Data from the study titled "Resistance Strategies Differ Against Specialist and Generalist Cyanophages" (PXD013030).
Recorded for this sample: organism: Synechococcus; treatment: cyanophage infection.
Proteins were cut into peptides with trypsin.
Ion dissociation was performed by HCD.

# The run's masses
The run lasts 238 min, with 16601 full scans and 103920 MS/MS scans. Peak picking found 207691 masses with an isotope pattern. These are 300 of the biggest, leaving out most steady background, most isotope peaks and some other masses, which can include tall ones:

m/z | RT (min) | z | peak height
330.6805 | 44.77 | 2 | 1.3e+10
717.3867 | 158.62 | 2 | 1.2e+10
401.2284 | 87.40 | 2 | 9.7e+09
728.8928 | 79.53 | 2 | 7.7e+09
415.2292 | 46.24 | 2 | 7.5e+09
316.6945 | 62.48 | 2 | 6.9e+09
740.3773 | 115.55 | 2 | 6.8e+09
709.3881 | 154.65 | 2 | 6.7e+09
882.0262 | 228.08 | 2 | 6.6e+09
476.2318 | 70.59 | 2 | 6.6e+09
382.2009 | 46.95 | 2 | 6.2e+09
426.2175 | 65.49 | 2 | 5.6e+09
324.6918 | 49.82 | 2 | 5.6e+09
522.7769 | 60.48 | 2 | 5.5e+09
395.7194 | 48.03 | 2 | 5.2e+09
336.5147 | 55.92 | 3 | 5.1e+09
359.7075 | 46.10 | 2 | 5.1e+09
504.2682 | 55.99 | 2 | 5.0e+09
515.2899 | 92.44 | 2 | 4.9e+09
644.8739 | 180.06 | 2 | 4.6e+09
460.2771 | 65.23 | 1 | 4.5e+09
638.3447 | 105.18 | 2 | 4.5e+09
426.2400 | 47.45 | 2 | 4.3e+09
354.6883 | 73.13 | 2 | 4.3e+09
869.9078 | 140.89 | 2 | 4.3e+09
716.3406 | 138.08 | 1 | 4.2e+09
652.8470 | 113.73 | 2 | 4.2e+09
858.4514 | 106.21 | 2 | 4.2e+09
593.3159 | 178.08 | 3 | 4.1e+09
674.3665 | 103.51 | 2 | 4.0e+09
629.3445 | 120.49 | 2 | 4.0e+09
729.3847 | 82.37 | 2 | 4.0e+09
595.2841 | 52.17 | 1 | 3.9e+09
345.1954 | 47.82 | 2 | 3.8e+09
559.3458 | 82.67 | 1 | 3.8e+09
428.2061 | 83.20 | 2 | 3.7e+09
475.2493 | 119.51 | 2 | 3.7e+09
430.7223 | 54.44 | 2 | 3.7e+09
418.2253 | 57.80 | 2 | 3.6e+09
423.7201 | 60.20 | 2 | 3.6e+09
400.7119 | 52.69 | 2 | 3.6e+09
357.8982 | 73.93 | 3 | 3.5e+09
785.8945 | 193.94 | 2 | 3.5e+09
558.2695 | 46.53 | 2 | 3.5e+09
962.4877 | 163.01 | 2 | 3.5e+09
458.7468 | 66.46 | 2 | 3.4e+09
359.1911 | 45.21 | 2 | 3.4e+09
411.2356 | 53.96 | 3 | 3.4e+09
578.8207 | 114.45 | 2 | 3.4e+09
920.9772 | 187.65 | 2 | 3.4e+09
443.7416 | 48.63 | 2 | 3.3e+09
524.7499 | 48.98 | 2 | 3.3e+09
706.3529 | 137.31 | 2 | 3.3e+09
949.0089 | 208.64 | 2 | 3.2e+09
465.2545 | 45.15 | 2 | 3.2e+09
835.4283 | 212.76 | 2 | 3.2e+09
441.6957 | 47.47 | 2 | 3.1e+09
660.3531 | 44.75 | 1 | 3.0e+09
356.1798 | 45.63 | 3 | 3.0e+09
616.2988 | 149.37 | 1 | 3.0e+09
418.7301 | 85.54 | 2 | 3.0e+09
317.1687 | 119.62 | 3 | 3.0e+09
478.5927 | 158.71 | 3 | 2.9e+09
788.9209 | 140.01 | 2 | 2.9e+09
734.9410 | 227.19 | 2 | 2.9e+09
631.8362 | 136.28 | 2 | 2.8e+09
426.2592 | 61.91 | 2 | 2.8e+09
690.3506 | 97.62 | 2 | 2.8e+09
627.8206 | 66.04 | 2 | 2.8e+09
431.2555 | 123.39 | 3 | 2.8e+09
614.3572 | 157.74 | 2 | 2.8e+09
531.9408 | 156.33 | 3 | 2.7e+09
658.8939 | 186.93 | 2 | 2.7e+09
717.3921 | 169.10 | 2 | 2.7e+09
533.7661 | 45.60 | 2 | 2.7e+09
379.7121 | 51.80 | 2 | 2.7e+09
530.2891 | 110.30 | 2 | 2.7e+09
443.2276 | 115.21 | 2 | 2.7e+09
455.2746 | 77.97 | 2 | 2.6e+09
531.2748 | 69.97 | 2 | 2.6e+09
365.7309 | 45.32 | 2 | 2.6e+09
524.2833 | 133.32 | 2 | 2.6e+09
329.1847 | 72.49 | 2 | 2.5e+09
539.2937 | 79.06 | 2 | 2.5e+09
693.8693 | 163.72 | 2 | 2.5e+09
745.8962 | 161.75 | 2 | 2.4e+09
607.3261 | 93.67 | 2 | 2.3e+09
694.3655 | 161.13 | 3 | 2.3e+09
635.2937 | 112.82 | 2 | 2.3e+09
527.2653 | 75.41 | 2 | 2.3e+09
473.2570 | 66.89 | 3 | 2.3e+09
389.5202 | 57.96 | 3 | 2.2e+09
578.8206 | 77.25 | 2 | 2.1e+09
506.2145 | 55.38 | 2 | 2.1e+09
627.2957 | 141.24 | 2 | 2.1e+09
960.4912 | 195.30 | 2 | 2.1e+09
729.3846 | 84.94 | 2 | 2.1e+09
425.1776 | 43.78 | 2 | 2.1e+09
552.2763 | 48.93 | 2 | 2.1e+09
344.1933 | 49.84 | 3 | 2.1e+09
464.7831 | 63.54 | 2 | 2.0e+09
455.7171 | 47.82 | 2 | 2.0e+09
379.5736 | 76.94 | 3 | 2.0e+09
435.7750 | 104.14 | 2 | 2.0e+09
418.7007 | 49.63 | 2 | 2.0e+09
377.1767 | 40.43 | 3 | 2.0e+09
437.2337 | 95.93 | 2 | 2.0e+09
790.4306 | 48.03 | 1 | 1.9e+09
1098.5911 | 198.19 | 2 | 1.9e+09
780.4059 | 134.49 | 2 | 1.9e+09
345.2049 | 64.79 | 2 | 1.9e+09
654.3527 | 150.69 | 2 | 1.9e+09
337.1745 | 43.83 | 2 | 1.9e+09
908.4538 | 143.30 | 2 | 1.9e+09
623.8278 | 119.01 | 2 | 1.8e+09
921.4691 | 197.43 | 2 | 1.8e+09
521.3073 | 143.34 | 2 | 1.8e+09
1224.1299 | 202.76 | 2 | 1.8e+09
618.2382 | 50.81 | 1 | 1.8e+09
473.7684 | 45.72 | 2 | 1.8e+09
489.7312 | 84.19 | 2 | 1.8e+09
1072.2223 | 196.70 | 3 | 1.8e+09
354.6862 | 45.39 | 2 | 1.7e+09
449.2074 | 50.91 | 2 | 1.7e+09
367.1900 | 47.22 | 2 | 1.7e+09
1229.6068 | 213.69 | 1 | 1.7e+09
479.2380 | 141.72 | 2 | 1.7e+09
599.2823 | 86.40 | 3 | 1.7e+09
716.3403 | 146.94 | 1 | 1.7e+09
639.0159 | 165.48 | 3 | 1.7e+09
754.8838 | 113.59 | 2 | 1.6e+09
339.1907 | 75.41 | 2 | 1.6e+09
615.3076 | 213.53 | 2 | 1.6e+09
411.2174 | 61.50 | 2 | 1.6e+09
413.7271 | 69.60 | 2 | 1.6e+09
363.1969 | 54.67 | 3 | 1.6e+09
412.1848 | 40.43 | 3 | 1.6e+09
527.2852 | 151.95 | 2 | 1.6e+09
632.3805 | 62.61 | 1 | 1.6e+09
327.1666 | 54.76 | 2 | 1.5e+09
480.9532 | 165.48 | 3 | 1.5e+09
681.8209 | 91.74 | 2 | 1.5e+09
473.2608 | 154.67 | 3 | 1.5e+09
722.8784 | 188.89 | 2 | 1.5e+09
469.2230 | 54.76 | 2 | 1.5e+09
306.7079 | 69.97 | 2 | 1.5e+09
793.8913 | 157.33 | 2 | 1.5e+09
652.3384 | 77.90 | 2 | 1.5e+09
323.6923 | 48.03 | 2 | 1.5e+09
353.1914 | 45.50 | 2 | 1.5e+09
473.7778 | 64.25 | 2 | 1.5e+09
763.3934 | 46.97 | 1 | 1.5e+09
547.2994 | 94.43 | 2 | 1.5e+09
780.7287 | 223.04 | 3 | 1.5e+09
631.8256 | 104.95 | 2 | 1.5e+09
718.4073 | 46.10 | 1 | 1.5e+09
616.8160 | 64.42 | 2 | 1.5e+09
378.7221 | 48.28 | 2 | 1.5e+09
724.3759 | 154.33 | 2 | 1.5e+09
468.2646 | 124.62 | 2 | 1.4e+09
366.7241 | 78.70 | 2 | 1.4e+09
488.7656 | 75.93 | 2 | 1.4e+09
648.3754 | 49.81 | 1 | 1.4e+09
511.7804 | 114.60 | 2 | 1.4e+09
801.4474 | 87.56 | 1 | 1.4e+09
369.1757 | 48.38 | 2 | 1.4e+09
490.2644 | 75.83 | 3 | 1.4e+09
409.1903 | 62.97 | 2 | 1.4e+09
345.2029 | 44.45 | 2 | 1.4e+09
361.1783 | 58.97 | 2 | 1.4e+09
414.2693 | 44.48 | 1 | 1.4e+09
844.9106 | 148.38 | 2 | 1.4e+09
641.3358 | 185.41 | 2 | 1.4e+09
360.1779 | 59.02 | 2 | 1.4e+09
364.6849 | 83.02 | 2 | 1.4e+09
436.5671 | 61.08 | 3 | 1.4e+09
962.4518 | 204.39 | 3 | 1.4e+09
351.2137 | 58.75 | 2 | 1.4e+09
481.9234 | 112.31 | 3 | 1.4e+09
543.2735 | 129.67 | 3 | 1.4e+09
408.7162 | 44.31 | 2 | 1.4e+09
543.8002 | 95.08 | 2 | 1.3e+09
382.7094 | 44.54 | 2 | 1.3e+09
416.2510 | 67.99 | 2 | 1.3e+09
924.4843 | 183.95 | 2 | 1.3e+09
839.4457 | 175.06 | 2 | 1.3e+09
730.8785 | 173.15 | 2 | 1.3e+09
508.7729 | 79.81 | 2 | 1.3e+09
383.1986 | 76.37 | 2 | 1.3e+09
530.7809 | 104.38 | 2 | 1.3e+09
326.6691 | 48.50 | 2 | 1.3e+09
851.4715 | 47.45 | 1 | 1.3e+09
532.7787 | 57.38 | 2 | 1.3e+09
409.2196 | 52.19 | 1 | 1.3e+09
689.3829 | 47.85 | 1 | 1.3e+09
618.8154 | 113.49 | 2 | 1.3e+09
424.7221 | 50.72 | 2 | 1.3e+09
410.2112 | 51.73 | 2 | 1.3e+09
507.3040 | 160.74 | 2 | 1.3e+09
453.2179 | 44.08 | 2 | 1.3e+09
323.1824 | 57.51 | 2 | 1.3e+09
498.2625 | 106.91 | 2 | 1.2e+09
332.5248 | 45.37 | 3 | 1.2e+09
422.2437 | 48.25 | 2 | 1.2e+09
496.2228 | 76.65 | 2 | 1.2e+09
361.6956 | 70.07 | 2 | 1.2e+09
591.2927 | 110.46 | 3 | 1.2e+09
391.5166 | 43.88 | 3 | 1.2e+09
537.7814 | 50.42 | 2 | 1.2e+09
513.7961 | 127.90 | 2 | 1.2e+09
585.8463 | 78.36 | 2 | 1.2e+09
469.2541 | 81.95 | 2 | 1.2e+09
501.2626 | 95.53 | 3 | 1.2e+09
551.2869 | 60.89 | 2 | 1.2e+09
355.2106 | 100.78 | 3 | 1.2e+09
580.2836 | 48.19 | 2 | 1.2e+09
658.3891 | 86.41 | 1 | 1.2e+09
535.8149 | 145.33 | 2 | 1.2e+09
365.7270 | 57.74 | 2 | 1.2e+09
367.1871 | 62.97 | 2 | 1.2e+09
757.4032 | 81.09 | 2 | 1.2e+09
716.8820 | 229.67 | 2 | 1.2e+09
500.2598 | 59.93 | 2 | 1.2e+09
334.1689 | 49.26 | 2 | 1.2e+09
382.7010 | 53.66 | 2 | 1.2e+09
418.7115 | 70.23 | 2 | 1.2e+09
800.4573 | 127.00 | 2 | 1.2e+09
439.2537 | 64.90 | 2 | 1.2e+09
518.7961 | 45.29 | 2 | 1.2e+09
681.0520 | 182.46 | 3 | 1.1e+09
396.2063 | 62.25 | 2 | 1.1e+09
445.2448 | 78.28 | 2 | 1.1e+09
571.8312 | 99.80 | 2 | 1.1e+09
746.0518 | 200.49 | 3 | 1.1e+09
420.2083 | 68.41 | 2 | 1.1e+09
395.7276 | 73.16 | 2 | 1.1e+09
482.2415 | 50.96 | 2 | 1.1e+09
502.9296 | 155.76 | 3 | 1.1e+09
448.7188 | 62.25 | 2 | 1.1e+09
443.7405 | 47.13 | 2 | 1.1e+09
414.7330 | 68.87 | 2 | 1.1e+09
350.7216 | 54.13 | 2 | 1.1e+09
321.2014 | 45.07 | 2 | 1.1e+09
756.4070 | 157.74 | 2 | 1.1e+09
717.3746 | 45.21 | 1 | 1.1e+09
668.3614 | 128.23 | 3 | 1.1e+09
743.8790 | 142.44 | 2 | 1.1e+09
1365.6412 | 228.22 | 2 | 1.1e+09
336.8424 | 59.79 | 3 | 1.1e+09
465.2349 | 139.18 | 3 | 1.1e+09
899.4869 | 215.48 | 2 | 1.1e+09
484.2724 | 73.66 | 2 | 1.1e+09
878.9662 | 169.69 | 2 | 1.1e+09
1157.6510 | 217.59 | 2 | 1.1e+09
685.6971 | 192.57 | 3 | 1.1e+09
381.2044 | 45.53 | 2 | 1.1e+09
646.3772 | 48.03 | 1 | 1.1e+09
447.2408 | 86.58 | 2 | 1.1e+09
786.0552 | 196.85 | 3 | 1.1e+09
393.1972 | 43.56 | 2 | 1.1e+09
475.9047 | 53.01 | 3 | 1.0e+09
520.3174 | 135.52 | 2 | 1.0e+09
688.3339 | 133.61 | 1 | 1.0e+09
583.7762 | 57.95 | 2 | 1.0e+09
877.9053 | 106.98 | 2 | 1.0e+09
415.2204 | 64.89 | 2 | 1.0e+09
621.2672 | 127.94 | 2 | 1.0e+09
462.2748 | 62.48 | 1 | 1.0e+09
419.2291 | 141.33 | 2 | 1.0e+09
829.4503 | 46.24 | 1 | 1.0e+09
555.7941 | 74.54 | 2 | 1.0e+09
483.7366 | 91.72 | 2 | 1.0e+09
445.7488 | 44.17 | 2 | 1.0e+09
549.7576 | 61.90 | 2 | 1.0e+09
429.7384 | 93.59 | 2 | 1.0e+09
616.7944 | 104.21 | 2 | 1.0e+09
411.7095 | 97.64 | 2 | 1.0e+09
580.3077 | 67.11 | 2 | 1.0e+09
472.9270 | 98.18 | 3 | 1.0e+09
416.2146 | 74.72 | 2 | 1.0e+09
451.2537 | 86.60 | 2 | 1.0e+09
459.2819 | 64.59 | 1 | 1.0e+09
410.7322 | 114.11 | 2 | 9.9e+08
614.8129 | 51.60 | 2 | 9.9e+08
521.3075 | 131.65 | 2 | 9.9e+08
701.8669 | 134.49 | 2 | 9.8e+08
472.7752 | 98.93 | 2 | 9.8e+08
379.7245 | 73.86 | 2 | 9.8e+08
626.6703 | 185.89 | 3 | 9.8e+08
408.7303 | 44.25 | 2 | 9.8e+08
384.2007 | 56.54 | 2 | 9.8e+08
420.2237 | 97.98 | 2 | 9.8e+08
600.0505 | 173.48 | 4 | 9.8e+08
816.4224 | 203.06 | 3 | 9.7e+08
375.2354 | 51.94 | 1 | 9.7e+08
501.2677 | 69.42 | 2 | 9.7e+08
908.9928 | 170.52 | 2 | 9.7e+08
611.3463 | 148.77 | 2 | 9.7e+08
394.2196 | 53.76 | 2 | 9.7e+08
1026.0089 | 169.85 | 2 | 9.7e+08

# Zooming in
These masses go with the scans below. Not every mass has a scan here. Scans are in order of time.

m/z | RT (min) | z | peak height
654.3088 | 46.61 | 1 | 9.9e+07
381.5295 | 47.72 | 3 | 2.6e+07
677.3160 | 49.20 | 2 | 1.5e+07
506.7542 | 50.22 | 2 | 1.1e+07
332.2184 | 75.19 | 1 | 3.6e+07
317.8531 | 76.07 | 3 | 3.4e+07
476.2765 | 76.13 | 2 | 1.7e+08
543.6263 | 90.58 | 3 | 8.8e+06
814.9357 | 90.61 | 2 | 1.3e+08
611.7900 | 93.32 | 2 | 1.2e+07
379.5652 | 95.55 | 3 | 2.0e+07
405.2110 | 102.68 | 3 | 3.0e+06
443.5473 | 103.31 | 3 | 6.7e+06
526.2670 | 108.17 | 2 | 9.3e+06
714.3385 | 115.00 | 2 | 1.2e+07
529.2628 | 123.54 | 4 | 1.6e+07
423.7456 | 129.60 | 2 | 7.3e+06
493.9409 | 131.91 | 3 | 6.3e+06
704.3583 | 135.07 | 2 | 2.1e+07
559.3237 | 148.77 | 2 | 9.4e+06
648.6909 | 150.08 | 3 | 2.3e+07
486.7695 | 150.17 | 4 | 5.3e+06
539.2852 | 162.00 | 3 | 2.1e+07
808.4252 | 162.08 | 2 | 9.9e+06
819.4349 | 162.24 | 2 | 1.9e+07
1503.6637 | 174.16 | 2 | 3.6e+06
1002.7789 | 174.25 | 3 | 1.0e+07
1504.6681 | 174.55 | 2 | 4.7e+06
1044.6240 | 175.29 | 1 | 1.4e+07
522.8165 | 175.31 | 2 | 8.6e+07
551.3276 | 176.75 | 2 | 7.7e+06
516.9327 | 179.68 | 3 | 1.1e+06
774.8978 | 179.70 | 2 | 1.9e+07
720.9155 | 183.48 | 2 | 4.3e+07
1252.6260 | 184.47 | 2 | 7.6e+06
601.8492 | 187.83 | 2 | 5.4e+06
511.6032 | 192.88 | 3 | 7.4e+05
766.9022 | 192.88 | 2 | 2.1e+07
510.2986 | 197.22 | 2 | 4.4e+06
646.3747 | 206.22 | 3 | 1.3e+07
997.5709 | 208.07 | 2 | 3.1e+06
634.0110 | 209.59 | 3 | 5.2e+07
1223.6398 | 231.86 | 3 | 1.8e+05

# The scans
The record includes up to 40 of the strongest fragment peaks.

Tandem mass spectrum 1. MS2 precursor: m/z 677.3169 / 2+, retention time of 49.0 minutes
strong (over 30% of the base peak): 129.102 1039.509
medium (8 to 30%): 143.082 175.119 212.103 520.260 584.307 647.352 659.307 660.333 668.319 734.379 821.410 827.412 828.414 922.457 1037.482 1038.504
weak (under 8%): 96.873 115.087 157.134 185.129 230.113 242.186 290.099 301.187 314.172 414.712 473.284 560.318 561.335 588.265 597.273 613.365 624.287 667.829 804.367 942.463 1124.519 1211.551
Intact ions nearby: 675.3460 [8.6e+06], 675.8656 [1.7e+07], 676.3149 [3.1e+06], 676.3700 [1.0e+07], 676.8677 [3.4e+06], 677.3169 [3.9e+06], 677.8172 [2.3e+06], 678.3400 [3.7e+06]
Top candidate: not identified

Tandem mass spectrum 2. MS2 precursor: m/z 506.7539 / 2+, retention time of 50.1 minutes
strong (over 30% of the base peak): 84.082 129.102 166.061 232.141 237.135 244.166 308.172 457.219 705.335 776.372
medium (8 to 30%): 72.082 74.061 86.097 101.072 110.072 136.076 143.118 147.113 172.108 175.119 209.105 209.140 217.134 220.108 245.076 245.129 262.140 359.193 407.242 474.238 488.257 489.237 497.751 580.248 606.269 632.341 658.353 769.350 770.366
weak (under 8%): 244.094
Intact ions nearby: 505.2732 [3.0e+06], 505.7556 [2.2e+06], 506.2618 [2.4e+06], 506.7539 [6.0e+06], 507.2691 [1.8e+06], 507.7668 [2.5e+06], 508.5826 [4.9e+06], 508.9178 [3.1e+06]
Top candidate: VHAVVC[Carbamidomethyl]DGR
Reliability: near certain
Close rivals: none
Peak identities: [(72.082, "Imm-V"), (110.072, "Imm-H"), (175.119, "y1"), (209.105, "int. HA"), (209.140, "a2"), (232.141, "y2"), (237.135, "b2"), (308.172, "b3"), (407.242, "b4"), (457.219, "y8^2"), (497.751, "precursor-18^2"), (606.269, "y5"), (705.335, "y6"), (776.372, "y7")]

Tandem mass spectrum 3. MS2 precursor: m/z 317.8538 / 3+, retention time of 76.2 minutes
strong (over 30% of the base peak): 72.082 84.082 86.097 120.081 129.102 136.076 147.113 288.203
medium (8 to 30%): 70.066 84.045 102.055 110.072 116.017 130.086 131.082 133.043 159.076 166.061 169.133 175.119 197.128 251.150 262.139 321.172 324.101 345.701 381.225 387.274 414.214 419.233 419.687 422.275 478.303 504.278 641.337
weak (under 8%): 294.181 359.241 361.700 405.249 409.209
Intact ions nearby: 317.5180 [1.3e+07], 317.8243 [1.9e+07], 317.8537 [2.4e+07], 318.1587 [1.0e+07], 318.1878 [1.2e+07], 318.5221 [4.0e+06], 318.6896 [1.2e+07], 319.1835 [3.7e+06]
Top candidate: KIYC[Carbamidomethyl]VLR
Reliability: near certain
Close rivals: none
Peak identities: [(72.082, "Imm-V"), (84.082, "Imm-K-17"), (86.097, "Imm-L/I"), (133.043, "Imm-C(cam)"), (136.076, "Imm-Y"), (175.119, "y1"), (288.203, "y2"), (387.274, "y3"), (405.249, "b3")]

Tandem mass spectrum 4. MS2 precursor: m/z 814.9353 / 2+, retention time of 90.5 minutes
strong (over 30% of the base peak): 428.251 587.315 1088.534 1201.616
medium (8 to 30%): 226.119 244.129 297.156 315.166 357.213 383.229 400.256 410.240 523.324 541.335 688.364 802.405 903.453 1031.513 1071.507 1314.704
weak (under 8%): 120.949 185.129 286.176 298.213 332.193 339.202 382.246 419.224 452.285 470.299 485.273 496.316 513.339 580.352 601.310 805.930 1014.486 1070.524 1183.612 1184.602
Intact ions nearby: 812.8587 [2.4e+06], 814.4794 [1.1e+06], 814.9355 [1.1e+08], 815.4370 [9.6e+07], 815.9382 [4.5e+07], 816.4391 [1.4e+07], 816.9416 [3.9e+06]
Top candidate: AATALIGQTNTPASGGAK
Reliability: near certain
Close rivals: none
Peak identities: [(185.129, "int. AL"), (226.119, "b3-18"), (244.129, "b3"), (286.176, "int. TAL"), (297.156, "b4-18"), (298.213, "int. ALI"), (315.166, "b4"), (332.193, "y4"), (357.213, "int. ATAL"), (400.256, "a5"), (410.240, "b5-18"), (419.224, "y5"), (428.251, "b5"), (513.339, "a6"), (523.324, "b6-18"), (541.335, "b6"), (587.315, "y7"), (601.310, "y13^2"), (688.364, "y8"), (802.405, "y9"), (805.930, "precursor-18^2"), (903.453, "y10"), (1014.486, "y11-17"), (1031.513, "y11"), (1070.524, "y12-18"), (1071.507, "y12-17"), (1088.534, "y12"), (1183.612, "y13-18"), (1201.616, "y13"), (1314.704, "y14")]

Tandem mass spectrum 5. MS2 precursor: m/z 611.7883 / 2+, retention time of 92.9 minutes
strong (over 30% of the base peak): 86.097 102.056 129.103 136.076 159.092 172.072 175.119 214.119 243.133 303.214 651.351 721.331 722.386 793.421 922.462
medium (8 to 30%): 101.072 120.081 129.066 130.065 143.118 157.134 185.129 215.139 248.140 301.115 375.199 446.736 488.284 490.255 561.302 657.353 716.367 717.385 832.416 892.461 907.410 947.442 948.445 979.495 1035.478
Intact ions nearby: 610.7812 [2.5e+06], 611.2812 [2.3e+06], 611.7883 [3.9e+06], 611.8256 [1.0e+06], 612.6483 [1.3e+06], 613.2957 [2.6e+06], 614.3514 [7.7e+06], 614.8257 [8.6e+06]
Top candidate: [Carbamidomethyl]-GGEEAAYLAER
Reliability: likely
Close rivals: none
Peak identities: [(86.097, "Imm-L/I"), (102.056, "Imm-E"), (136.076, "Imm-Y"), (157.134, "int. LA-28"), (172.072, "b2"), (175.119, "y1"), (185.129, "int. LA"), (301.115, "b3"), (375.199, "y3"), (488.284, "y4"), (651.351, "y5"), (722.386, "y6"), (793.421, "y7"), (922.462, "y8")]

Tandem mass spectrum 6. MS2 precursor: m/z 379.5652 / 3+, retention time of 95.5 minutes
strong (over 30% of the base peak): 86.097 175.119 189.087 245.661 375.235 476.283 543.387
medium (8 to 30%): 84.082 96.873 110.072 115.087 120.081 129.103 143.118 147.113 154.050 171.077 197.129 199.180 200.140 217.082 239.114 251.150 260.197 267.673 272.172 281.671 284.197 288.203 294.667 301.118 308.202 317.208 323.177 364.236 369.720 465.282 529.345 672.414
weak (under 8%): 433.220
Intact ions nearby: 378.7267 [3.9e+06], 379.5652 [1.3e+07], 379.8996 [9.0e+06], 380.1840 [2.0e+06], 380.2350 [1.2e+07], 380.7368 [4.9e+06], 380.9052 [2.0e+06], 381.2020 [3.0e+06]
Top candidate: ILHTPVTSLR
Reliability: near certain
Close rivals: none
Peak identities: [(86.097, "Imm-L/I"), (110.072, "Imm-H"), (171.077, "int. TS-18"), (175.119, "y1"), (189.087, "int. TS"), (197.129, "int. PV"), (199.180, "a2"), (239.114, "int. HT"), (251.150, "int. LH"), (281.671, "b5^2"), (288.203, "y2"), (364.236, "b3"), (375.235, "y3"), (465.282, "b4"), (476.283, "y4")]

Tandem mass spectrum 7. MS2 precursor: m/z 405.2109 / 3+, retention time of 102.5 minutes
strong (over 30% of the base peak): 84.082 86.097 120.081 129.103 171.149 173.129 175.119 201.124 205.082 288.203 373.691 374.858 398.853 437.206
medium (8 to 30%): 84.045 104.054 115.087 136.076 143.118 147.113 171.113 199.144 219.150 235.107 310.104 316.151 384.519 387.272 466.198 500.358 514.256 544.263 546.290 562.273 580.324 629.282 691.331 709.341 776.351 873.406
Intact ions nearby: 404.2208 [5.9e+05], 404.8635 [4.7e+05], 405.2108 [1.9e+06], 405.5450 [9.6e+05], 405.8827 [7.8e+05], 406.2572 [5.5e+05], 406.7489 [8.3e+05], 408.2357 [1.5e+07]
Top candidate: VVAAPFDHMAR
Reliability: near certain
Close rivals: none
Peak identities: [(104.054, "Imm-M"), (120.081, "Imm-F"), (171.149, "a2"), (175.119, "y1"), (199.144, "b2"), (437.206, "y7^2"), (514.256, "y4"), (629.282, "y5"), (776.351, "y6"), (873.406, "y7")]

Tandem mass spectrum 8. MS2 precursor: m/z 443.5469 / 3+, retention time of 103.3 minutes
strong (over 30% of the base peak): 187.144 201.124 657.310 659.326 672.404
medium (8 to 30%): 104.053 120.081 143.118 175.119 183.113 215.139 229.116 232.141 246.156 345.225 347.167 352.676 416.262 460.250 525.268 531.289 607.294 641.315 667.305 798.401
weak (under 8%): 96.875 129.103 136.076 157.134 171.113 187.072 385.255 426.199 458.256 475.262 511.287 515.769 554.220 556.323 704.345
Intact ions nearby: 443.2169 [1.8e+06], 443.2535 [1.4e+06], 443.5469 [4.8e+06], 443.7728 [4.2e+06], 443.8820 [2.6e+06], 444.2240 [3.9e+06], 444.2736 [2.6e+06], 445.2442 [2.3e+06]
Top candidate: GTHEELMALDGR
Reliability: near certain
Close rivals: none
Peak identities: [(104.053, "Imm-M"), (175.119, "y1"), (232.141, "y2"), (347.167, "y3"), (460.250, "y4"), (531.289, "y5"), (554.220, "b5"), (667.305, "b6")]

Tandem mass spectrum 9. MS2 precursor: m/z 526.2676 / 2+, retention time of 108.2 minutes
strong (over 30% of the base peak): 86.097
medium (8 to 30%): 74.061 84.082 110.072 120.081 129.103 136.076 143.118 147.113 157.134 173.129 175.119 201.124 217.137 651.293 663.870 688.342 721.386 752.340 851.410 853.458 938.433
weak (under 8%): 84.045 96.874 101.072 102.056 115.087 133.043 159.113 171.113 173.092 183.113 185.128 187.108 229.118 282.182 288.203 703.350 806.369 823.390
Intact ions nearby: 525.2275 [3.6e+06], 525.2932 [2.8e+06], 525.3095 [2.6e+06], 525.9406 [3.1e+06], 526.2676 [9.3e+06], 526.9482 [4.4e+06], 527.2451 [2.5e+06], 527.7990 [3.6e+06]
Top candidate: ISVTGGWM[Oxidation]GK
Reliability: near certain
Close rivals: none
Peak identities: [(74.061, "Imm-T"), (84.082, "Imm-K-17"), (86.097, "Imm-L/I"), (129.103, "y1-18"), (147.113, "y1"), (173.129, "a2"), (183.113, "b2-18"), (187.108, "y2-17"), (201.124, "b2"), (282.182, "b3-18"), (651.293, "y6"), (688.342, "y7-64"), (752.340, "y7"), (851.410, "y8"), (938.433, "y9")]

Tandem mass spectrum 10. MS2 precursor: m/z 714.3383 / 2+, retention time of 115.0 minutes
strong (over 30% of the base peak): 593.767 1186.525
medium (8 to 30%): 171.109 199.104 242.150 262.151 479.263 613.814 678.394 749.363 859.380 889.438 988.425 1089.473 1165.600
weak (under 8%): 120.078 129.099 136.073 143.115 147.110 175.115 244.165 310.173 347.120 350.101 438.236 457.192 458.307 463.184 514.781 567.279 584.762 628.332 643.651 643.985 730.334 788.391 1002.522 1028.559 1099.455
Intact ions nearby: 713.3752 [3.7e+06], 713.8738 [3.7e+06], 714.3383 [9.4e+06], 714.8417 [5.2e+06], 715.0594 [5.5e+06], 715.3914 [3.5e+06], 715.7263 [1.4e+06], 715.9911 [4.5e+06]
Top candidate: AGIPTEEYEQYK
Reliability: near certain
Close rivals: none
Peak identities: [(136.073, "Imm-Y"), (242.150, "b3"), (310.173, "y2"), (438.236, "y3"), (457.192, "int. PTEE"), (567.279, "y4"), (584.762, "y9-18^2"), (593.767, "y9^2"), (730.334, "y5"), (859.380, "y6"), (988.425, "y7"), (1089.473, "y8"), (1186.525, "y9")]

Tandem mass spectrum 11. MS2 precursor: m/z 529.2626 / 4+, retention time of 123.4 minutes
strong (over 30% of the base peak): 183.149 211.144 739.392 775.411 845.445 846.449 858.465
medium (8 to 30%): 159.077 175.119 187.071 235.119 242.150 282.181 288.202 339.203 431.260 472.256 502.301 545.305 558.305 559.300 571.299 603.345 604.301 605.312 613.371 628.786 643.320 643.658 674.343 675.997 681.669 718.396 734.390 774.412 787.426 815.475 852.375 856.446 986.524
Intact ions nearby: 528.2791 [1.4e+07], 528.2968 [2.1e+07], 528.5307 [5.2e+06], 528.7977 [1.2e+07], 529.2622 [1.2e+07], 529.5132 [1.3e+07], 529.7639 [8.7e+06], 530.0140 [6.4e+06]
Top candidate: ADDTPHPSGHIQALEQEIR
Reliability: near certain
Close rivals: none
Peak identities: [(159.077, "a2"), (175.119, "y1"), (187.071, "b2"), (288.202, "y2"), (545.305, "y4"), (571.299, "y15^3"), (628.786, "b12^2"), (643.320, "y17^3"), (643.658, "y17^3 isotope"), (674.343, "y5"), (681.669, "y18^3"), (739.392, "y13^2"), (787.426, "y6"), (856.446, "y15^2"), (858.465, "y7"), (986.524, "y8")]

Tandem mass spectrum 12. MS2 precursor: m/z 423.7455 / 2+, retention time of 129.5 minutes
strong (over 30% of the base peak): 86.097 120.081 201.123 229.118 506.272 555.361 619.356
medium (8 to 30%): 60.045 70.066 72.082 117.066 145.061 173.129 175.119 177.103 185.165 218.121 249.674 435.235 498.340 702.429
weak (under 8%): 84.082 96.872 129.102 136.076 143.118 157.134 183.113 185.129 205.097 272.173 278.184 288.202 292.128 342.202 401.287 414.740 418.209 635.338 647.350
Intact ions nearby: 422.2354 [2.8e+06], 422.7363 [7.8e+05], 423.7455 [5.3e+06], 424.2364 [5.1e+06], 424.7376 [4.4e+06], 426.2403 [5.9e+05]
Top candidate: SGFGPLIR
Reliability: near certain
Close rivals: none
Peak identities: [(60.045, "a1"), (70.066, "Imm-P"), (86.097, "Imm-L/I"), (117.066, "a2"), (120.081, "Imm-F"), (145.061, "b2"), (175.119, "y1"), (177.103, "int. GF-28"), (205.097, "int. GF"), (249.674, "y4^2"), (278.184, "y5^2"), (288.202, "y2"), (292.128, "b3"), (401.287, "y3"), (414.740, "precursor-18^2"), (498.340, "y4"), (555.361, "y5"), (702.429, "y6")]

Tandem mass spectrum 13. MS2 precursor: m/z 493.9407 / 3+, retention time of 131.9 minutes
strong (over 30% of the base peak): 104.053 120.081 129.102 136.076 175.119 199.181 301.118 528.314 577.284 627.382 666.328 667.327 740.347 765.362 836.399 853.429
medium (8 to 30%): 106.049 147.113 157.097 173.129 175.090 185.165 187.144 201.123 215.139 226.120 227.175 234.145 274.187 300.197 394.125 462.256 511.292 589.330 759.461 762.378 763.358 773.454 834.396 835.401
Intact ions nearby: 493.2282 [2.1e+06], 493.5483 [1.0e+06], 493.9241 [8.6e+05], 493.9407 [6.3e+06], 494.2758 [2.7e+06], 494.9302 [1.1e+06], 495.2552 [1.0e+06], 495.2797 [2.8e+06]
Top candidate: GK[Carbamidomethyl]ATLVIYDDLSK
Reliability: toss-up
Close rivals: [Carbamidomethyl]-GKATLVIYDDLSK, long shot
Too few site-determining ions to place the modification firmly.
Peak identities for the first candidate: [(129.102, "y1-18"), (136.076, "Imm-Y"), (147.113, "y1"), (173.129, "int. LS-28"), (187.144, "int. TL-28"), (201.123, "int. LS"), (215.139, "int. TL"), (226.120, "b2-17"), (234.145, "y2"), (394.125, "int. YDD"), (462.256, "y4"), (511.292, "b5-17"), (528.314, "b5"), (577.284, "y5"), (627.382, "b6"), (740.347, "y6"), (836.399, "y7-17"), (853.429, "y7")]

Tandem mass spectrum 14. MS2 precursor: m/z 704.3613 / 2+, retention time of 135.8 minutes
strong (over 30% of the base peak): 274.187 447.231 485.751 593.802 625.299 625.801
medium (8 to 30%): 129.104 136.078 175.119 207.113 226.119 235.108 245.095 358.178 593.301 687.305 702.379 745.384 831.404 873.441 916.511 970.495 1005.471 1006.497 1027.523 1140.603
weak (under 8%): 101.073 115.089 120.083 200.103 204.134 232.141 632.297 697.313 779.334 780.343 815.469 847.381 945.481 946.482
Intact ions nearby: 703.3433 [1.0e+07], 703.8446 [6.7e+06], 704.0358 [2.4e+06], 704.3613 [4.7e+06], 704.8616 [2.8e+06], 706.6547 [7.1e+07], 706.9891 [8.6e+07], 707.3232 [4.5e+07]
Top candidate: YAEQTLGELEVR
Reliability: near certain
Close rivals: none
Peak identities: [(136.078, "Imm-Y"), (175.119, "y1"), (207.113, "a2"), (235.108, "b2"), (274.187, "y2"), (702.379, "y6"), (815.469, "y7"), (916.511, "y8")]

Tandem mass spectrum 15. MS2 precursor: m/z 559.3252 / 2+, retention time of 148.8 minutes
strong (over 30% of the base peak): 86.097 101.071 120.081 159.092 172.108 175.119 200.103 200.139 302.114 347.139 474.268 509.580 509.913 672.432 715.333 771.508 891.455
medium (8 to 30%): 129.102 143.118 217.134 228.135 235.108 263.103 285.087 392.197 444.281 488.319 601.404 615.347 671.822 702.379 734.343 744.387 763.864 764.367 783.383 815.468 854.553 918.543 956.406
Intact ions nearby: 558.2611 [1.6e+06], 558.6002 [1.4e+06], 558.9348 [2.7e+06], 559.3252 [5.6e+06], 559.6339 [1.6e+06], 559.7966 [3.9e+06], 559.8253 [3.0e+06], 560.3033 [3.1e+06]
Top candidate: [Carbamidomethyl]-AAM[Oxidation]VALSLLR
Reliability: likely
Close rivals: none
Peak identities: [(86.097, "Imm-L/I"), (101.071, "a1"), (172.108, "a2"), (175.119, "y1"), (200.103, "b2"), (347.139, "b3"), (488.319, "y4"), (601.404, "y5"), (771.508, "y7"), (918.543, "y8")]

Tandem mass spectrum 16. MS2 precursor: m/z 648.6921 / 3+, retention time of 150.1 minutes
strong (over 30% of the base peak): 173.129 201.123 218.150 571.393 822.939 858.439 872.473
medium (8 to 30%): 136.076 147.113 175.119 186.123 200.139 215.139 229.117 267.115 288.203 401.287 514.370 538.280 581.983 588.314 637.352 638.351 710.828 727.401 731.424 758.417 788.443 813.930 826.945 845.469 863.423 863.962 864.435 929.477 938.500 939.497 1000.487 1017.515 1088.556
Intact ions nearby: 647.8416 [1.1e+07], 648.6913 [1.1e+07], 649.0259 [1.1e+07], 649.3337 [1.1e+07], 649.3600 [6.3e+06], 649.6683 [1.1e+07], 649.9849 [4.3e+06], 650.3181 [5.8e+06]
Top candidate: SLVEEDKLELAKELEAK
Reliability: very likely
Close rivals: none
Peak identities: [(147.113, "y1"), (173.129, "a2"), (200.139, "y2-18"), (201.123, "b2"), (218.150, "y2"), (229.117, "int. VE"), (581.983, "y15^3"), (758.417, "y13^2"), (813.930, "y14-18^2"), (822.939, "y14^2"), (863.962, "b15^2"), (872.473, "y15^2")]

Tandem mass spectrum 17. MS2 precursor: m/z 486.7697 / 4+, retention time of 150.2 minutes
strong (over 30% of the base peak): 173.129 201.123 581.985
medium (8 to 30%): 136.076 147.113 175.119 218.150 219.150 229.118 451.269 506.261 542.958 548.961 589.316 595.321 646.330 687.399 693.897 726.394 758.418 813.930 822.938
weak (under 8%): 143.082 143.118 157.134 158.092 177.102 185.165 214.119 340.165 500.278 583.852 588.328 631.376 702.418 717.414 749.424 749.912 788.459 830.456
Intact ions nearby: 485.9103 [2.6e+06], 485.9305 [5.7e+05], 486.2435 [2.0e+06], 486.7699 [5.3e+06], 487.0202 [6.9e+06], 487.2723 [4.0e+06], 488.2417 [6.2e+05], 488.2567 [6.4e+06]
The same neutral mass as scan 16, in a different charge state and at about the same time. The peaks in common include scan 16's b2, y1, y2, y13^2, y14^2 and y15^3.
Top candidate: SLVEEDKLELAKELEAK
Reliability: near certain
Close rivals: none
Peak identities: [(147.113, "y1"), (173.129, "a2"), (201.123, "b2"), (218.150, "y2"), (229.118, "int. VE"), (451.269, "y8^2"), (548.961, "y14^3"), (581.985, "y15^3"), (589.316, "y5"), (693.897, "y12^2"), (717.414, "y6"), (758.418, "y13^2"), (788.459, "y7"), (813.930, "y14-18^2"), (822.938, "y14^2")]

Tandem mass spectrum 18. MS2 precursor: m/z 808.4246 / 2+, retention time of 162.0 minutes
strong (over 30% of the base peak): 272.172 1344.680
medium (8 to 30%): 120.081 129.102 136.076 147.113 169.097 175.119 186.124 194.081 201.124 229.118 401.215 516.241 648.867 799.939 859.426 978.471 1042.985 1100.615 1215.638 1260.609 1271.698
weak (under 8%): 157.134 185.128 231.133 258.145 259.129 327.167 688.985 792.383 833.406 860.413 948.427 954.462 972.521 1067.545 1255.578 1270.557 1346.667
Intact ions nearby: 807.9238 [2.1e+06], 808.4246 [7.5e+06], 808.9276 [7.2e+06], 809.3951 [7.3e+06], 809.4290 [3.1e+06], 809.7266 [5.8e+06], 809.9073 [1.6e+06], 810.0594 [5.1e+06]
Top candidate: FGDVLIAIRDDEPR
Reliability: very likely
Close rivals: none
Peak identities: [(120.081, "Imm-F"), (157.134, "int. IA-28"), (175.119, "y1"), (185.128, "int. IA"), (272.172, "y2"), (401.215, "y3"), (516.241, "y4"), (648.867, "y11^2"), (954.462, "y8-17"), (1067.545, "y9-17"), (1100.615, "b10"), (1215.638, "b11"), (1344.680, "b12")]

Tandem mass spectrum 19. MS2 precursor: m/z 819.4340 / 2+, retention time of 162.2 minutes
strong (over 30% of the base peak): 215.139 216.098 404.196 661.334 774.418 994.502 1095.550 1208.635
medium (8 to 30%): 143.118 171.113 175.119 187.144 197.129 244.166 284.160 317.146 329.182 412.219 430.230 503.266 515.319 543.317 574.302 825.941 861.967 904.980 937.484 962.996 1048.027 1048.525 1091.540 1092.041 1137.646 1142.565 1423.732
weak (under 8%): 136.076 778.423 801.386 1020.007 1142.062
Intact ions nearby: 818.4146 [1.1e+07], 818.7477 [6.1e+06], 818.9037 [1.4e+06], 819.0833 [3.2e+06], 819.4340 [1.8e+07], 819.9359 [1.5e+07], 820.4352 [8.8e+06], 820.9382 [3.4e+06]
Top candidate: ITSQLTGYISAVC[Carbamidomethyl]PK
Reliability: near certain
Close rivals: none
Peak identities: [(136.076, "Imm-Y"), (143.118, "int. AV-28"), (171.113, "int. AV"), (187.144, "a2"), (197.129, "b2-18"), (215.139, "b2"), (216.098, "int. SQ"), (244.166, "y2"), (284.160, "b3-18"), (317.146, "int. TSQ"), (329.182, "int. SQL"), (404.196, "y3"), (412.219, "b4-18"), (430.230, "b4"), (503.266, "y4"), (515.319, "a5"), (543.317, "b5"), (574.302, "y5"), (661.334, "y6"), (774.418, "y7"), (937.484, "y8"), (994.502, "y9"), (1095.550, "y10"), (1208.635, "y11"), (1423.732, "y13")]

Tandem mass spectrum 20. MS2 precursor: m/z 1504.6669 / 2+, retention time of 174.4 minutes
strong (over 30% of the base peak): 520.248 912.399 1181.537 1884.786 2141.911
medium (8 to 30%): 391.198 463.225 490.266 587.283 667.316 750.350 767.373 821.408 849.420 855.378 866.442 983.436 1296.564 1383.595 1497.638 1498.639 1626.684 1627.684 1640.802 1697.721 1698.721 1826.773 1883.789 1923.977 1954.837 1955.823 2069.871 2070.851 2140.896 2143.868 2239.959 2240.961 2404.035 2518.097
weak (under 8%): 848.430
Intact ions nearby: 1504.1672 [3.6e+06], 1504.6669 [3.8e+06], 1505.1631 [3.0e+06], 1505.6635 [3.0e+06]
Top candidate: FTAAVNYVADAGEAENSDPTAGGMFGSNSR selected as M+2
Reliability: near certain
Close rivals: none
Peak identities: [(391.198, "b4"), (463.225, "y4"), (490.266, "b5"), (520.248, "y5"), (587.283, "b6-17"), (667.316, "y6"), (750.350, "b7-17"), (767.373, "b7"), (848.430, "b8-18"), (849.420, "b8-17"), (855.378, "y8"), (866.442, "b8"), (912.399, "y9"), (983.436, "y10"), (1181.537, "y12"), (1296.564, "y13"), (1383.595, "y14"), (1497.638, "y15"), (1498.639, "y15 isotope"), (1626.684, "y16"), (1627.684, "y16 isotope"), (1697.721, "y17"), (1698.721, "y17 isotope"), (1826.773, "y18"), (1883.789, "y19"), (1884.786, "y19 isotope"), (1954.837, "y20"), (2140.896, "y22"), (2141.911, "y22 isotope"), (2239.959, "y23"), (2240.961, "y23 isotope")]

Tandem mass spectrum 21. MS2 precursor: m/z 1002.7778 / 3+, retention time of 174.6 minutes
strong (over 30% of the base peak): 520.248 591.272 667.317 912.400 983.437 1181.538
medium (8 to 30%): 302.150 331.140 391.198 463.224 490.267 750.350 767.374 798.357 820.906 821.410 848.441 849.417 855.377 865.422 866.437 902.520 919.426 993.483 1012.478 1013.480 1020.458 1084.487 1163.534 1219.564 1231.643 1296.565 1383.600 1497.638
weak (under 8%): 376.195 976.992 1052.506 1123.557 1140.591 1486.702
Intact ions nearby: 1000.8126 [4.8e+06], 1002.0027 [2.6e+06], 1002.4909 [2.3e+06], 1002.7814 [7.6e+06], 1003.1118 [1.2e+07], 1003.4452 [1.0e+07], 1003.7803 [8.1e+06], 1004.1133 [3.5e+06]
Top candidate: FTAAVNYVADAGEAENSDPTAGGMFGSNSR
Reliability: near certain
Close rivals: none
Peak identities: [(302.150, "b3-18"), (376.195, "y3"), (391.198, "b4"), (463.224, "y4"), (490.267, "b5"), (520.248, "y5"), (591.272, "y12^2"), (667.317, "y6"), (750.350, "b7-17"), (767.374, "b7"), (798.357, "y7"), (849.417, "b8-17"), (855.377, "y8"), (866.437, "b8"), (912.400, "y9"), (983.437, "y10"), (1052.506, "b10"), (1084.487, "y11"), (1163.534, "b12-17"), (1181.538, "y12"), (1296.565, "y13"), (1383.600, "y14"), (1497.638, "y15")]

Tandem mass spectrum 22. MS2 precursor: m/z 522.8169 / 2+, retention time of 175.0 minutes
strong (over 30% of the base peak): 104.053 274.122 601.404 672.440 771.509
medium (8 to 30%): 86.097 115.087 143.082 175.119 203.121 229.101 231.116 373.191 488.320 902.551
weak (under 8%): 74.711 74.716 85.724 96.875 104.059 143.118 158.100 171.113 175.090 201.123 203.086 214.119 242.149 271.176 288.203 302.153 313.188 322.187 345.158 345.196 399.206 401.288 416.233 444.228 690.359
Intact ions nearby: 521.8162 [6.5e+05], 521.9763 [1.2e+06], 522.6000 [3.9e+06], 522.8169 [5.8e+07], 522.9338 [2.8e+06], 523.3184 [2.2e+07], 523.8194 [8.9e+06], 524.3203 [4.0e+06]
Top candidate: AAMVALSLLR
Reliability: near certain
Close rivals: none
Peak identities: [(86.097, "Imm-L/I"), (104.053, "Imm-M"), (115.087, "a2"), (143.082, "b2"), (143.118, "int. VA-28"), (171.113, "int. VA"), (175.090, "int. AM-28"), (175.119, "y1"), (201.123, "int. LS"), (203.086, "int. AM"), (203.121, "int. MV-28"), (231.116, "int. MV"), (271.176, "y2-17"), (274.122, "b3"), (288.203, "y2"), (302.153, "int. AMV"), (345.196, "a4"), (373.191, "b4"), (401.288, "y3"), (416.233, "a5"), (444.228, "b5"), (488.320, "y4"), (601.404, "y5"), (672.440, "y6"), (771.509, "y7"), (902.551, "y8")]

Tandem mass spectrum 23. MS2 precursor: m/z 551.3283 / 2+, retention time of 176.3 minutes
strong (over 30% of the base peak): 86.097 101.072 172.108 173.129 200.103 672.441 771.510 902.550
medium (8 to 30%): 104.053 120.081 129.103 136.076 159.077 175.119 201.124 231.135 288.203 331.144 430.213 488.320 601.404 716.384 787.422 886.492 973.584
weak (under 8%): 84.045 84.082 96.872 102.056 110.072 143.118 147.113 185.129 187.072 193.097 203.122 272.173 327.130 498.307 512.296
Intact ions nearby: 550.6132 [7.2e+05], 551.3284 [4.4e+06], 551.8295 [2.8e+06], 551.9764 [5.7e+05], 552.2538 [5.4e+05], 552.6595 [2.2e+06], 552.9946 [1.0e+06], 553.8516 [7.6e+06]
Compared with scan 22, the neutral mass is about 57.02 Da heavier. Shared peaks include that scan's y1, y2, y4, y5, y6, y7 and y8. Shifted by that mass: that scan's b2 to 200.103, b3 to 331.144, b4 to 430.213.
Top candidate: [Carbamidomethyl]-AAMVALSLLR
Reliability: very likely
Close rivals: none
Peak identities: [(86.097, "Imm-L/I"), (101.072, "a1"), (104.053, "Imm-M"), (172.108, "a2"), (173.129, "int. LS-28"), (175.119, "y1"), (185.129, "int. AL"), (200.103, "b2"), (201.124, "int. LS"), (288.203, "y2"), (331.144, "b3"), (430.213, "b4"), (488.320, "y4"), (601.404, "y5"), (672.441, "y6"), (771.510, "y7"), (902.550, "y8"), (973.584, "y9")]

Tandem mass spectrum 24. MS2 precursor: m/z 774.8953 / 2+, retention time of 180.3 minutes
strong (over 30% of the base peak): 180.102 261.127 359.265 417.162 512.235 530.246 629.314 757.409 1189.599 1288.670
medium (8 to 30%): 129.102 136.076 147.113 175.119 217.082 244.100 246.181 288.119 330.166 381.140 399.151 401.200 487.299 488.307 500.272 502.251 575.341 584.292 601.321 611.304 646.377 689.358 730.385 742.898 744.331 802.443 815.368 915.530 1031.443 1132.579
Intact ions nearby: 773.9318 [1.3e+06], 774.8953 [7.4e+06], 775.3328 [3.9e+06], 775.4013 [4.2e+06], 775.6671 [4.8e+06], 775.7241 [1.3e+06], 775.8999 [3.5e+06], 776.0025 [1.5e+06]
Top candidate: LM[Oxidation]VGGC[Carbamidomethyl]LLSDLAQR
Reliability: near certain
Close rivals: none
Peak identities: [(175.119, "y1"), (261.127, "b2"), (487.299, "y4"), (689.358, "y6"), (742.898, "precursor-64^2"), (802.443, "y7"), (915.530, "y8"), (1132.579, "y10"), (1189.599, "y11"), (1288.670, "y12")]

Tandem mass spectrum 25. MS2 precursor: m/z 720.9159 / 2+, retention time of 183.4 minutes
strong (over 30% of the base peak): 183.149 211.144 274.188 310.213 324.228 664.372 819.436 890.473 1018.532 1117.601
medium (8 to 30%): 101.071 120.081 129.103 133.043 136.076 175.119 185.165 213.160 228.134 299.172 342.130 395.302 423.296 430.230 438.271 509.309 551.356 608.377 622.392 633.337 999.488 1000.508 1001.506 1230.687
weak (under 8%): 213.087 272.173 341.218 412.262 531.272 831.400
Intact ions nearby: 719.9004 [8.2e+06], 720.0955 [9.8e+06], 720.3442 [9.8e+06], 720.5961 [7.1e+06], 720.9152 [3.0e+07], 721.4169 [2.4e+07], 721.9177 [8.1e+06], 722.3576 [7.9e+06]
Top candidate: IPLVQAVSPFDVR
Reliability: near certain
Close rivals: none
Peak identities: [(101.071, "Imm-Q"), (120.081, "Imm-F"), (175.119, "y1"), (183.149, "a2"), (185.165, "int. LV-28"), (211.144, "b2"), (213.160, "int. LV"), (228.134, "int. VQ"), (274.188, "y2"), (299.172, "int. VQA"), (310.213, "int. PLV"), (324.228, "b3"), (341.218, "int. LVQ"), (395.302, "a4"), (423.296, "b4"), (438.271, "int. PLVQ"), (509.309, "int. PLVQA"), (551.356, "b5"), (608.377, "int. PLVQAV"), (622.392, "b6"), (633.337, "y5"), (664.372, "y12^2"), (819.436, "y7"), (890.473, "y8"), (1001.506, "y9-17"), (1018.532, "y9"), (1117.601, "y10"), (1230.687, "y11")]

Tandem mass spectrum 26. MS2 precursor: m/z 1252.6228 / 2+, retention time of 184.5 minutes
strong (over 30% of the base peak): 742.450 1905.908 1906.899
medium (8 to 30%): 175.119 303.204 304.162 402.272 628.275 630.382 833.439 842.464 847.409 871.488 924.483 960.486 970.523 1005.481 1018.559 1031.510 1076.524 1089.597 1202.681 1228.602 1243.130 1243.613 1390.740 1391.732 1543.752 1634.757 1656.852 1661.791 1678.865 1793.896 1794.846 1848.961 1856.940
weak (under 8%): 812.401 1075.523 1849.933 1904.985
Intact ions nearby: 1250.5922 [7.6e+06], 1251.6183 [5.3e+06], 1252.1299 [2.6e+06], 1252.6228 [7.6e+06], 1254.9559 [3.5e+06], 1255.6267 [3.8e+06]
Top candidate: NLTYFAHLDTVEEGAPDLDVGVK selected as M+1
Reliability: very likely
Close rivals: none
Peak identities: [(303.204, "y3"), (402.272, "y4"), (630.382, "y6"), (842.464, "y8"), (847.409, "b7"), (970.523, "y10"), (1075.523, "b9"), (1076.524, "b9 isotope"), (1228.602, "y12"), (1243.130, "precursor-18^2"), (1243.613, "precursor-17^2"), (1543.752, "y15"), (1661.791, "b15"), (1793.896, "y17")]

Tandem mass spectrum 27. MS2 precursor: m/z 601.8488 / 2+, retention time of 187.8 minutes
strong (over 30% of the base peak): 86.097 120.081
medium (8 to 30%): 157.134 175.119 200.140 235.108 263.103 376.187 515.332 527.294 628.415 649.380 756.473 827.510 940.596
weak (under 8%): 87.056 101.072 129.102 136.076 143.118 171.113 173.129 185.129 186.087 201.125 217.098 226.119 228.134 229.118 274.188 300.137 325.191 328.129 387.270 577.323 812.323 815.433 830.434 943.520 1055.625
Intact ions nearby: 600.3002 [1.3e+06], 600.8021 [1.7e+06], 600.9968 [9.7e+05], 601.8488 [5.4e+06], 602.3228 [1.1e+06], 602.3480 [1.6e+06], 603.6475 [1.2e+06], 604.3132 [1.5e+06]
Top candidate: FDLAQLQLVR
Reliability: near certain
Close rivals: none
Peak identities: [(86.097, "Imm-L/I"), (101.072, "Imm-Q"), (120.081, "Imm-F"), (157.134, "int. LA-28"), (175.119, "y1"), (185.129, "int. LA"), (201.125, "int. DL-28"), (229.118, "int. DL"), (235.108, "a2"), (263.103, "b2"), (274.188, "y2"), (376.187, "b3"), (387.270, "y3"), (515.332, "y4"), (628.415, "y5"), (756.473, "y6"), (827.510, "y7"), (940.596, "y8"), (1055.625, "y9")]

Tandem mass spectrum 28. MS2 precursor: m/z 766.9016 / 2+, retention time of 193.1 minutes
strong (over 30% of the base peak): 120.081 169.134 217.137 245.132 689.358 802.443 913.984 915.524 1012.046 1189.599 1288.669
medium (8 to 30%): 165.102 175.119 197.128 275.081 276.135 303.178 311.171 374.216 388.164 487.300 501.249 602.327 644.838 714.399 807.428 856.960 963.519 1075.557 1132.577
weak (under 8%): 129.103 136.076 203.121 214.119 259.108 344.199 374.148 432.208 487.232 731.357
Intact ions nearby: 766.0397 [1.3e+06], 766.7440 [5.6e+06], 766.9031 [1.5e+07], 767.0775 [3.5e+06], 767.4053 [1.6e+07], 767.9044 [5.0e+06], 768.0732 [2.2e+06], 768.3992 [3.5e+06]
Relative to scan 24, the neutral mass is about 15.99 Da lighter. Shared peaks include that scan's y1, y4, y6, y7, y8, y10, y11 and y12. Moved by the same mass: that scan's b2 to 245.132.
Top candidate: LMVGGC[Carbamidomethyl]LLSDLAQR
Reliability: near certain
Close rivals: none
Peak identities: [(175.119, "y1"), (214.119, "int. VGG"), (217.137, "a2"), (245.132, "b2"), (275.081, "int. GGC[Carbamidomethyl]"), (303.178, "y2"), (344.199, "b3"), (374.148, "int. VGGC[Carbamidomethyl]"), (374.216, "y3"), (388.164, "int. GGC[Carbamidomethyl]L"), (487.300, "y4"), (602.327, "y5"), (644.838, "y12^2"), (689.358, "y6"), (731.357, "b7"), (802.443, "y7"), (915.524, "y8"), (1075.557, "y9"), (1132.577, "y10"), (1189.599, "y11"), (1288.669, "y12")]

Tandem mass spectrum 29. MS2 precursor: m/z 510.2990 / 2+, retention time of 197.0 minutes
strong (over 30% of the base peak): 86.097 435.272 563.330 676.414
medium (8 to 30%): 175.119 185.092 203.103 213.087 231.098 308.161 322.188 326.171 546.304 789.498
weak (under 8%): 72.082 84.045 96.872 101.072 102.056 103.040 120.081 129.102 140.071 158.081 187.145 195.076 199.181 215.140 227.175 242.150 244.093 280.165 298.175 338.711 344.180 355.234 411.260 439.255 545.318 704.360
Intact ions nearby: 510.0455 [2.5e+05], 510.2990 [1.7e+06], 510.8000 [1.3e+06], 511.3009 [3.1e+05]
Top candidate: ETLLQLFR
Reliability: near certain
Close rivals: none
Peak identities: [(84.045, "Imm-E-18"), (86.097, "Imm-L/I"), (101.072, "Imm-Q"), (102.056, "a1"), (120.081, "Imm-F"), (175.119, "y1"), (187.145, "int. TL-28"), (199.181, "int. LL-28"), (203.103, "a2"), (213.087, "b2-18"), (215.140, "int. TL"), (227.175, "int. LL"), (231.098, "b2"), (242.150, "int. LQ"), (322.188, "y2"), (326.171, "b3-18"), (338.711, "y5^2"), (344.180, "b3"), (355.234, "int. LLQ"), (435.272, "y3"), (439.255, "b4-18"), (545.318, "y4-18"), (546.304, "y4-17"), (563.330, "y4"), (676.414, "y5"), (789.498, "y6")]

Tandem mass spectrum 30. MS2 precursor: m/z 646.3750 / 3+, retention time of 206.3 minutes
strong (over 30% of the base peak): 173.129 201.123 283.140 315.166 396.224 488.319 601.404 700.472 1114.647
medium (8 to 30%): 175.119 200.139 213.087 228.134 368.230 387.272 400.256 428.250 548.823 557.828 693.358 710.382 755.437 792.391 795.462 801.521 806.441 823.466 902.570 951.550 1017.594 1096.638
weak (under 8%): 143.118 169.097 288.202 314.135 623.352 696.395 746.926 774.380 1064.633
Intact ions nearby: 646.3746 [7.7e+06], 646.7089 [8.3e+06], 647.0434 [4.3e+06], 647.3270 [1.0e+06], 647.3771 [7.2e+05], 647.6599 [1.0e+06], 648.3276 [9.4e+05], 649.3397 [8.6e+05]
Top candidate: SINLPANLPDTTVITVLR
Reliability: near certain
Close rivals: none
Peak identities: [(169.097, "int. PA"), (173.129, "a2"), (175.119, "y1"), (200.139, "int. IN-28"), (201.123, "b2"), (213.087, "int. PD"), (228.134, "int. IN"), (283.140, "int. PAN"), (288.202, "y2"), (314.135, "int. PDT"), (315.166, "b3"), (387.272, "y3"), (396.224, "int. NLPA"), (400.256, "a4"), (428.250, "b4"), (488.319, "y4"), (548.823, "y10-18^2"), (557.828, "y10^2"), (601.404, "y5"), (693.358, "b7-17"), (700.472, "y6"), (710.382, "b7"), (746.926, "y14-17^2"), (755.437, "y14^2"), (801.521, "y7"), (806.441, "b8-17"), (823.466, "b8"), (902.570, "y8"), (1017.594, "y9"), (1096.638, "y10-18"), (1114.647, "y10")]

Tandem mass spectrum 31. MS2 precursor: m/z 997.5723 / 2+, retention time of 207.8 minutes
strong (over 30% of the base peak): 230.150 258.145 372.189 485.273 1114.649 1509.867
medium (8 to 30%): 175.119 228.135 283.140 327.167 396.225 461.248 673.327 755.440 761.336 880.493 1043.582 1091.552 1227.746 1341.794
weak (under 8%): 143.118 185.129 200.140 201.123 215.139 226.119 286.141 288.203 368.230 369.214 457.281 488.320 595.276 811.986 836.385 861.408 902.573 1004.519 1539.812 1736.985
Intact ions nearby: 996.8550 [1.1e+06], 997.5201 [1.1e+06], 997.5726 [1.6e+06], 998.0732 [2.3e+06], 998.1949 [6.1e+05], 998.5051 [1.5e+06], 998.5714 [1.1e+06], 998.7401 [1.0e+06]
Relative to scan 30, this peptide measures about 57.03 Da heavier. Shared peaks include that scan's y1, y2, y4, y8, y10 and y14^2. Shifted by that mass: that scan's b2 to 258.145, b3 to 372.189, b4 to 485.273, b8 to 880.493.
Top candidate: [Carbamidomethyl]-SINLPANLPDTTVITVLR
Reliability: likely
Close rivals: none
Peak identities: [(175.119, "y1"), (200.140, "int. IN-28"), (201.123, "int. TV"), (215.139, "int. IT"), (228.135, "int. IN"), (230.150, "a2"), (258.145, "b2"), (283.140, "int. PAN"), (288.203, "y2"), (372.189, "b3"), (396.225, "int. NLPA"), (457.281, "a4"), (485.273, "b4"), (488.320, "y4"), (755.440, "y14^2"), (811.986, "y15^2"), (880.493, "b8"), (902.573, "y8"), (1114.649, "y10"), (1227.746, "y11"), (1509.867, "y14"), (1736.985, "y16")]

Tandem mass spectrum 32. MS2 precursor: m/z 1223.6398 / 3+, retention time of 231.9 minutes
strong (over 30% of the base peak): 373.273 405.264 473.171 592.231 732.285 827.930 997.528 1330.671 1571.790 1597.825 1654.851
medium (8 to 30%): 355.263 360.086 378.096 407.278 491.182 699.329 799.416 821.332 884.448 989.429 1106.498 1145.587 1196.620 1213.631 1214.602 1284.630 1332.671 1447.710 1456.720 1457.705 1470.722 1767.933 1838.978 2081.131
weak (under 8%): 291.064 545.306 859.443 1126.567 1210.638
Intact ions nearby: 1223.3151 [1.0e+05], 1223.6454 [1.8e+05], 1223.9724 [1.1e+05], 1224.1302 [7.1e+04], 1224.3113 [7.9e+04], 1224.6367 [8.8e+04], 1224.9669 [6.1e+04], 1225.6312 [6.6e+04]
Top candidate: GGVVDEAAIAEAINGGVIAGAGLDVYASEPLAEDSPLR selected as M+2
Reliability: long shot
Close rivals: GGVVDEAAIAEAIN[Deamidated]GGVIAGAGLDVYASEPLAEDSPLR selected as M+1, long shot
The 1 Da shift has two readings: isotope or deamidation.
Peak identities for the first candidate: [(699.329, "b8"), (997.528, "y9"), (1126.567, "y10"), (1196.620, "b13"), (1284.630, "y12"), (1447.710, "y13"), (1767.933, "y36-18^2")]

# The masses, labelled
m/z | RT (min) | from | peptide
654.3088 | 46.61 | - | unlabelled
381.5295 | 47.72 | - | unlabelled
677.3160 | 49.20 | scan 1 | unlabelled
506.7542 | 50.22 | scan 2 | VHAVVC[Carbamidomethyl]DGR
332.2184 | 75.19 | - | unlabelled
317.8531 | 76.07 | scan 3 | KIYC[Carbamidomethyl]VLR
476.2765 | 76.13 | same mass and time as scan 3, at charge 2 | KIYC[Carbamidomethyl]VLR
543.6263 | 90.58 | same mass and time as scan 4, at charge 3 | AATALIGQTNTPASGGAK
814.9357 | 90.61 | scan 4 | AATALIGQTNTPASGGAK
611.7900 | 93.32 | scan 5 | [Carbamidomethyl]-GGEEAAYLAER (uncertain)
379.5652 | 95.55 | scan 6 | ILHTPVTSLR
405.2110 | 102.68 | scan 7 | VVAAPFDHMAR
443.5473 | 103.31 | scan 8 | GTHEELMALDGR
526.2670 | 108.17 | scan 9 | ISVTGGWM[Oxidation]GK
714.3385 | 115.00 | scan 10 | AGIPTEEYEQYK
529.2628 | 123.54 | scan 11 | ADDTPHPSGHIQALEQEIR
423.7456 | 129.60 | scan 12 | SGFGPLIR
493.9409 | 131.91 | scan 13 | GK[Carbamidomethyl]ATLVIYDDLSK (uncertain)
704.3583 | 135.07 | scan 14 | YAEQTLGELEVR
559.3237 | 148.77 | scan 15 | [Carbamidomethyl]-AAM[Oxidation]VALSLLR (uncertain)
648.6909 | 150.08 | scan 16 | SLVEEDKLELAKELEAK
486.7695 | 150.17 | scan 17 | SLVEEDKLELAKELEAK
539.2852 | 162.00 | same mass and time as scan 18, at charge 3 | FGDVLIAIRDDEPR
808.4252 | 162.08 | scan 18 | FGDVLIAIRDDEPR
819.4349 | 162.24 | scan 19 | ITSQLTGYISAVC[Carbamidomethyl]PK
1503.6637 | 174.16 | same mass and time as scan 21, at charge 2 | FTAAVNYVADAGEAENSDPTAGGMFGSNSR
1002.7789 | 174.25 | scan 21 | FTAAVNYVADAGEAENSDPTAGGMFGSNSR
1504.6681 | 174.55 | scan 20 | FTAAVNYVADAGEAENSDPTAGGMFGSNSR selected as M+2
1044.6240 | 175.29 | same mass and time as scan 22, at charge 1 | AAMVALSLLR
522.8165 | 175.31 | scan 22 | AAMVALSLLR
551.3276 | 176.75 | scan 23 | [Carbamidomethyl]-AAMVALSLLR
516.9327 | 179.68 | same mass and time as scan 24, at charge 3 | LM[Oxidation]VGGC[Carbamidomethyl]LLSDLAQR
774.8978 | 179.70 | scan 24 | LM[Oxidation]VGGC[Carbamidomethyl]LLSDLAQR
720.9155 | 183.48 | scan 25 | IPLVQAVSPFDVR
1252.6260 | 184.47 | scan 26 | NLTYFAHLDTVEEGAPDLDVGVK selected as M+1
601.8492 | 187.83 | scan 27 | FDLAQLQLVR
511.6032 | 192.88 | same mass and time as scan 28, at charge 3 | LMVGGC[Carbamidomethyl]LLSDLAQR
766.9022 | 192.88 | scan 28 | LMVGGC[Carbamidomethyl]LLSDLAQR
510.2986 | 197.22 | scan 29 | ETLLQLFR
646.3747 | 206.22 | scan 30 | SINLPANLPDTTVITVLR
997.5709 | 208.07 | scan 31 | [Carbamidomethyl]-SINLPANLPDTTVITVLR (uncertain)
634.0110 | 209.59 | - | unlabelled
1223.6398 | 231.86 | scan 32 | GGVVDEAAIAEAINGGVIAGAGLDVYASEPLAEDSPLR selected as M+2 (only a guess)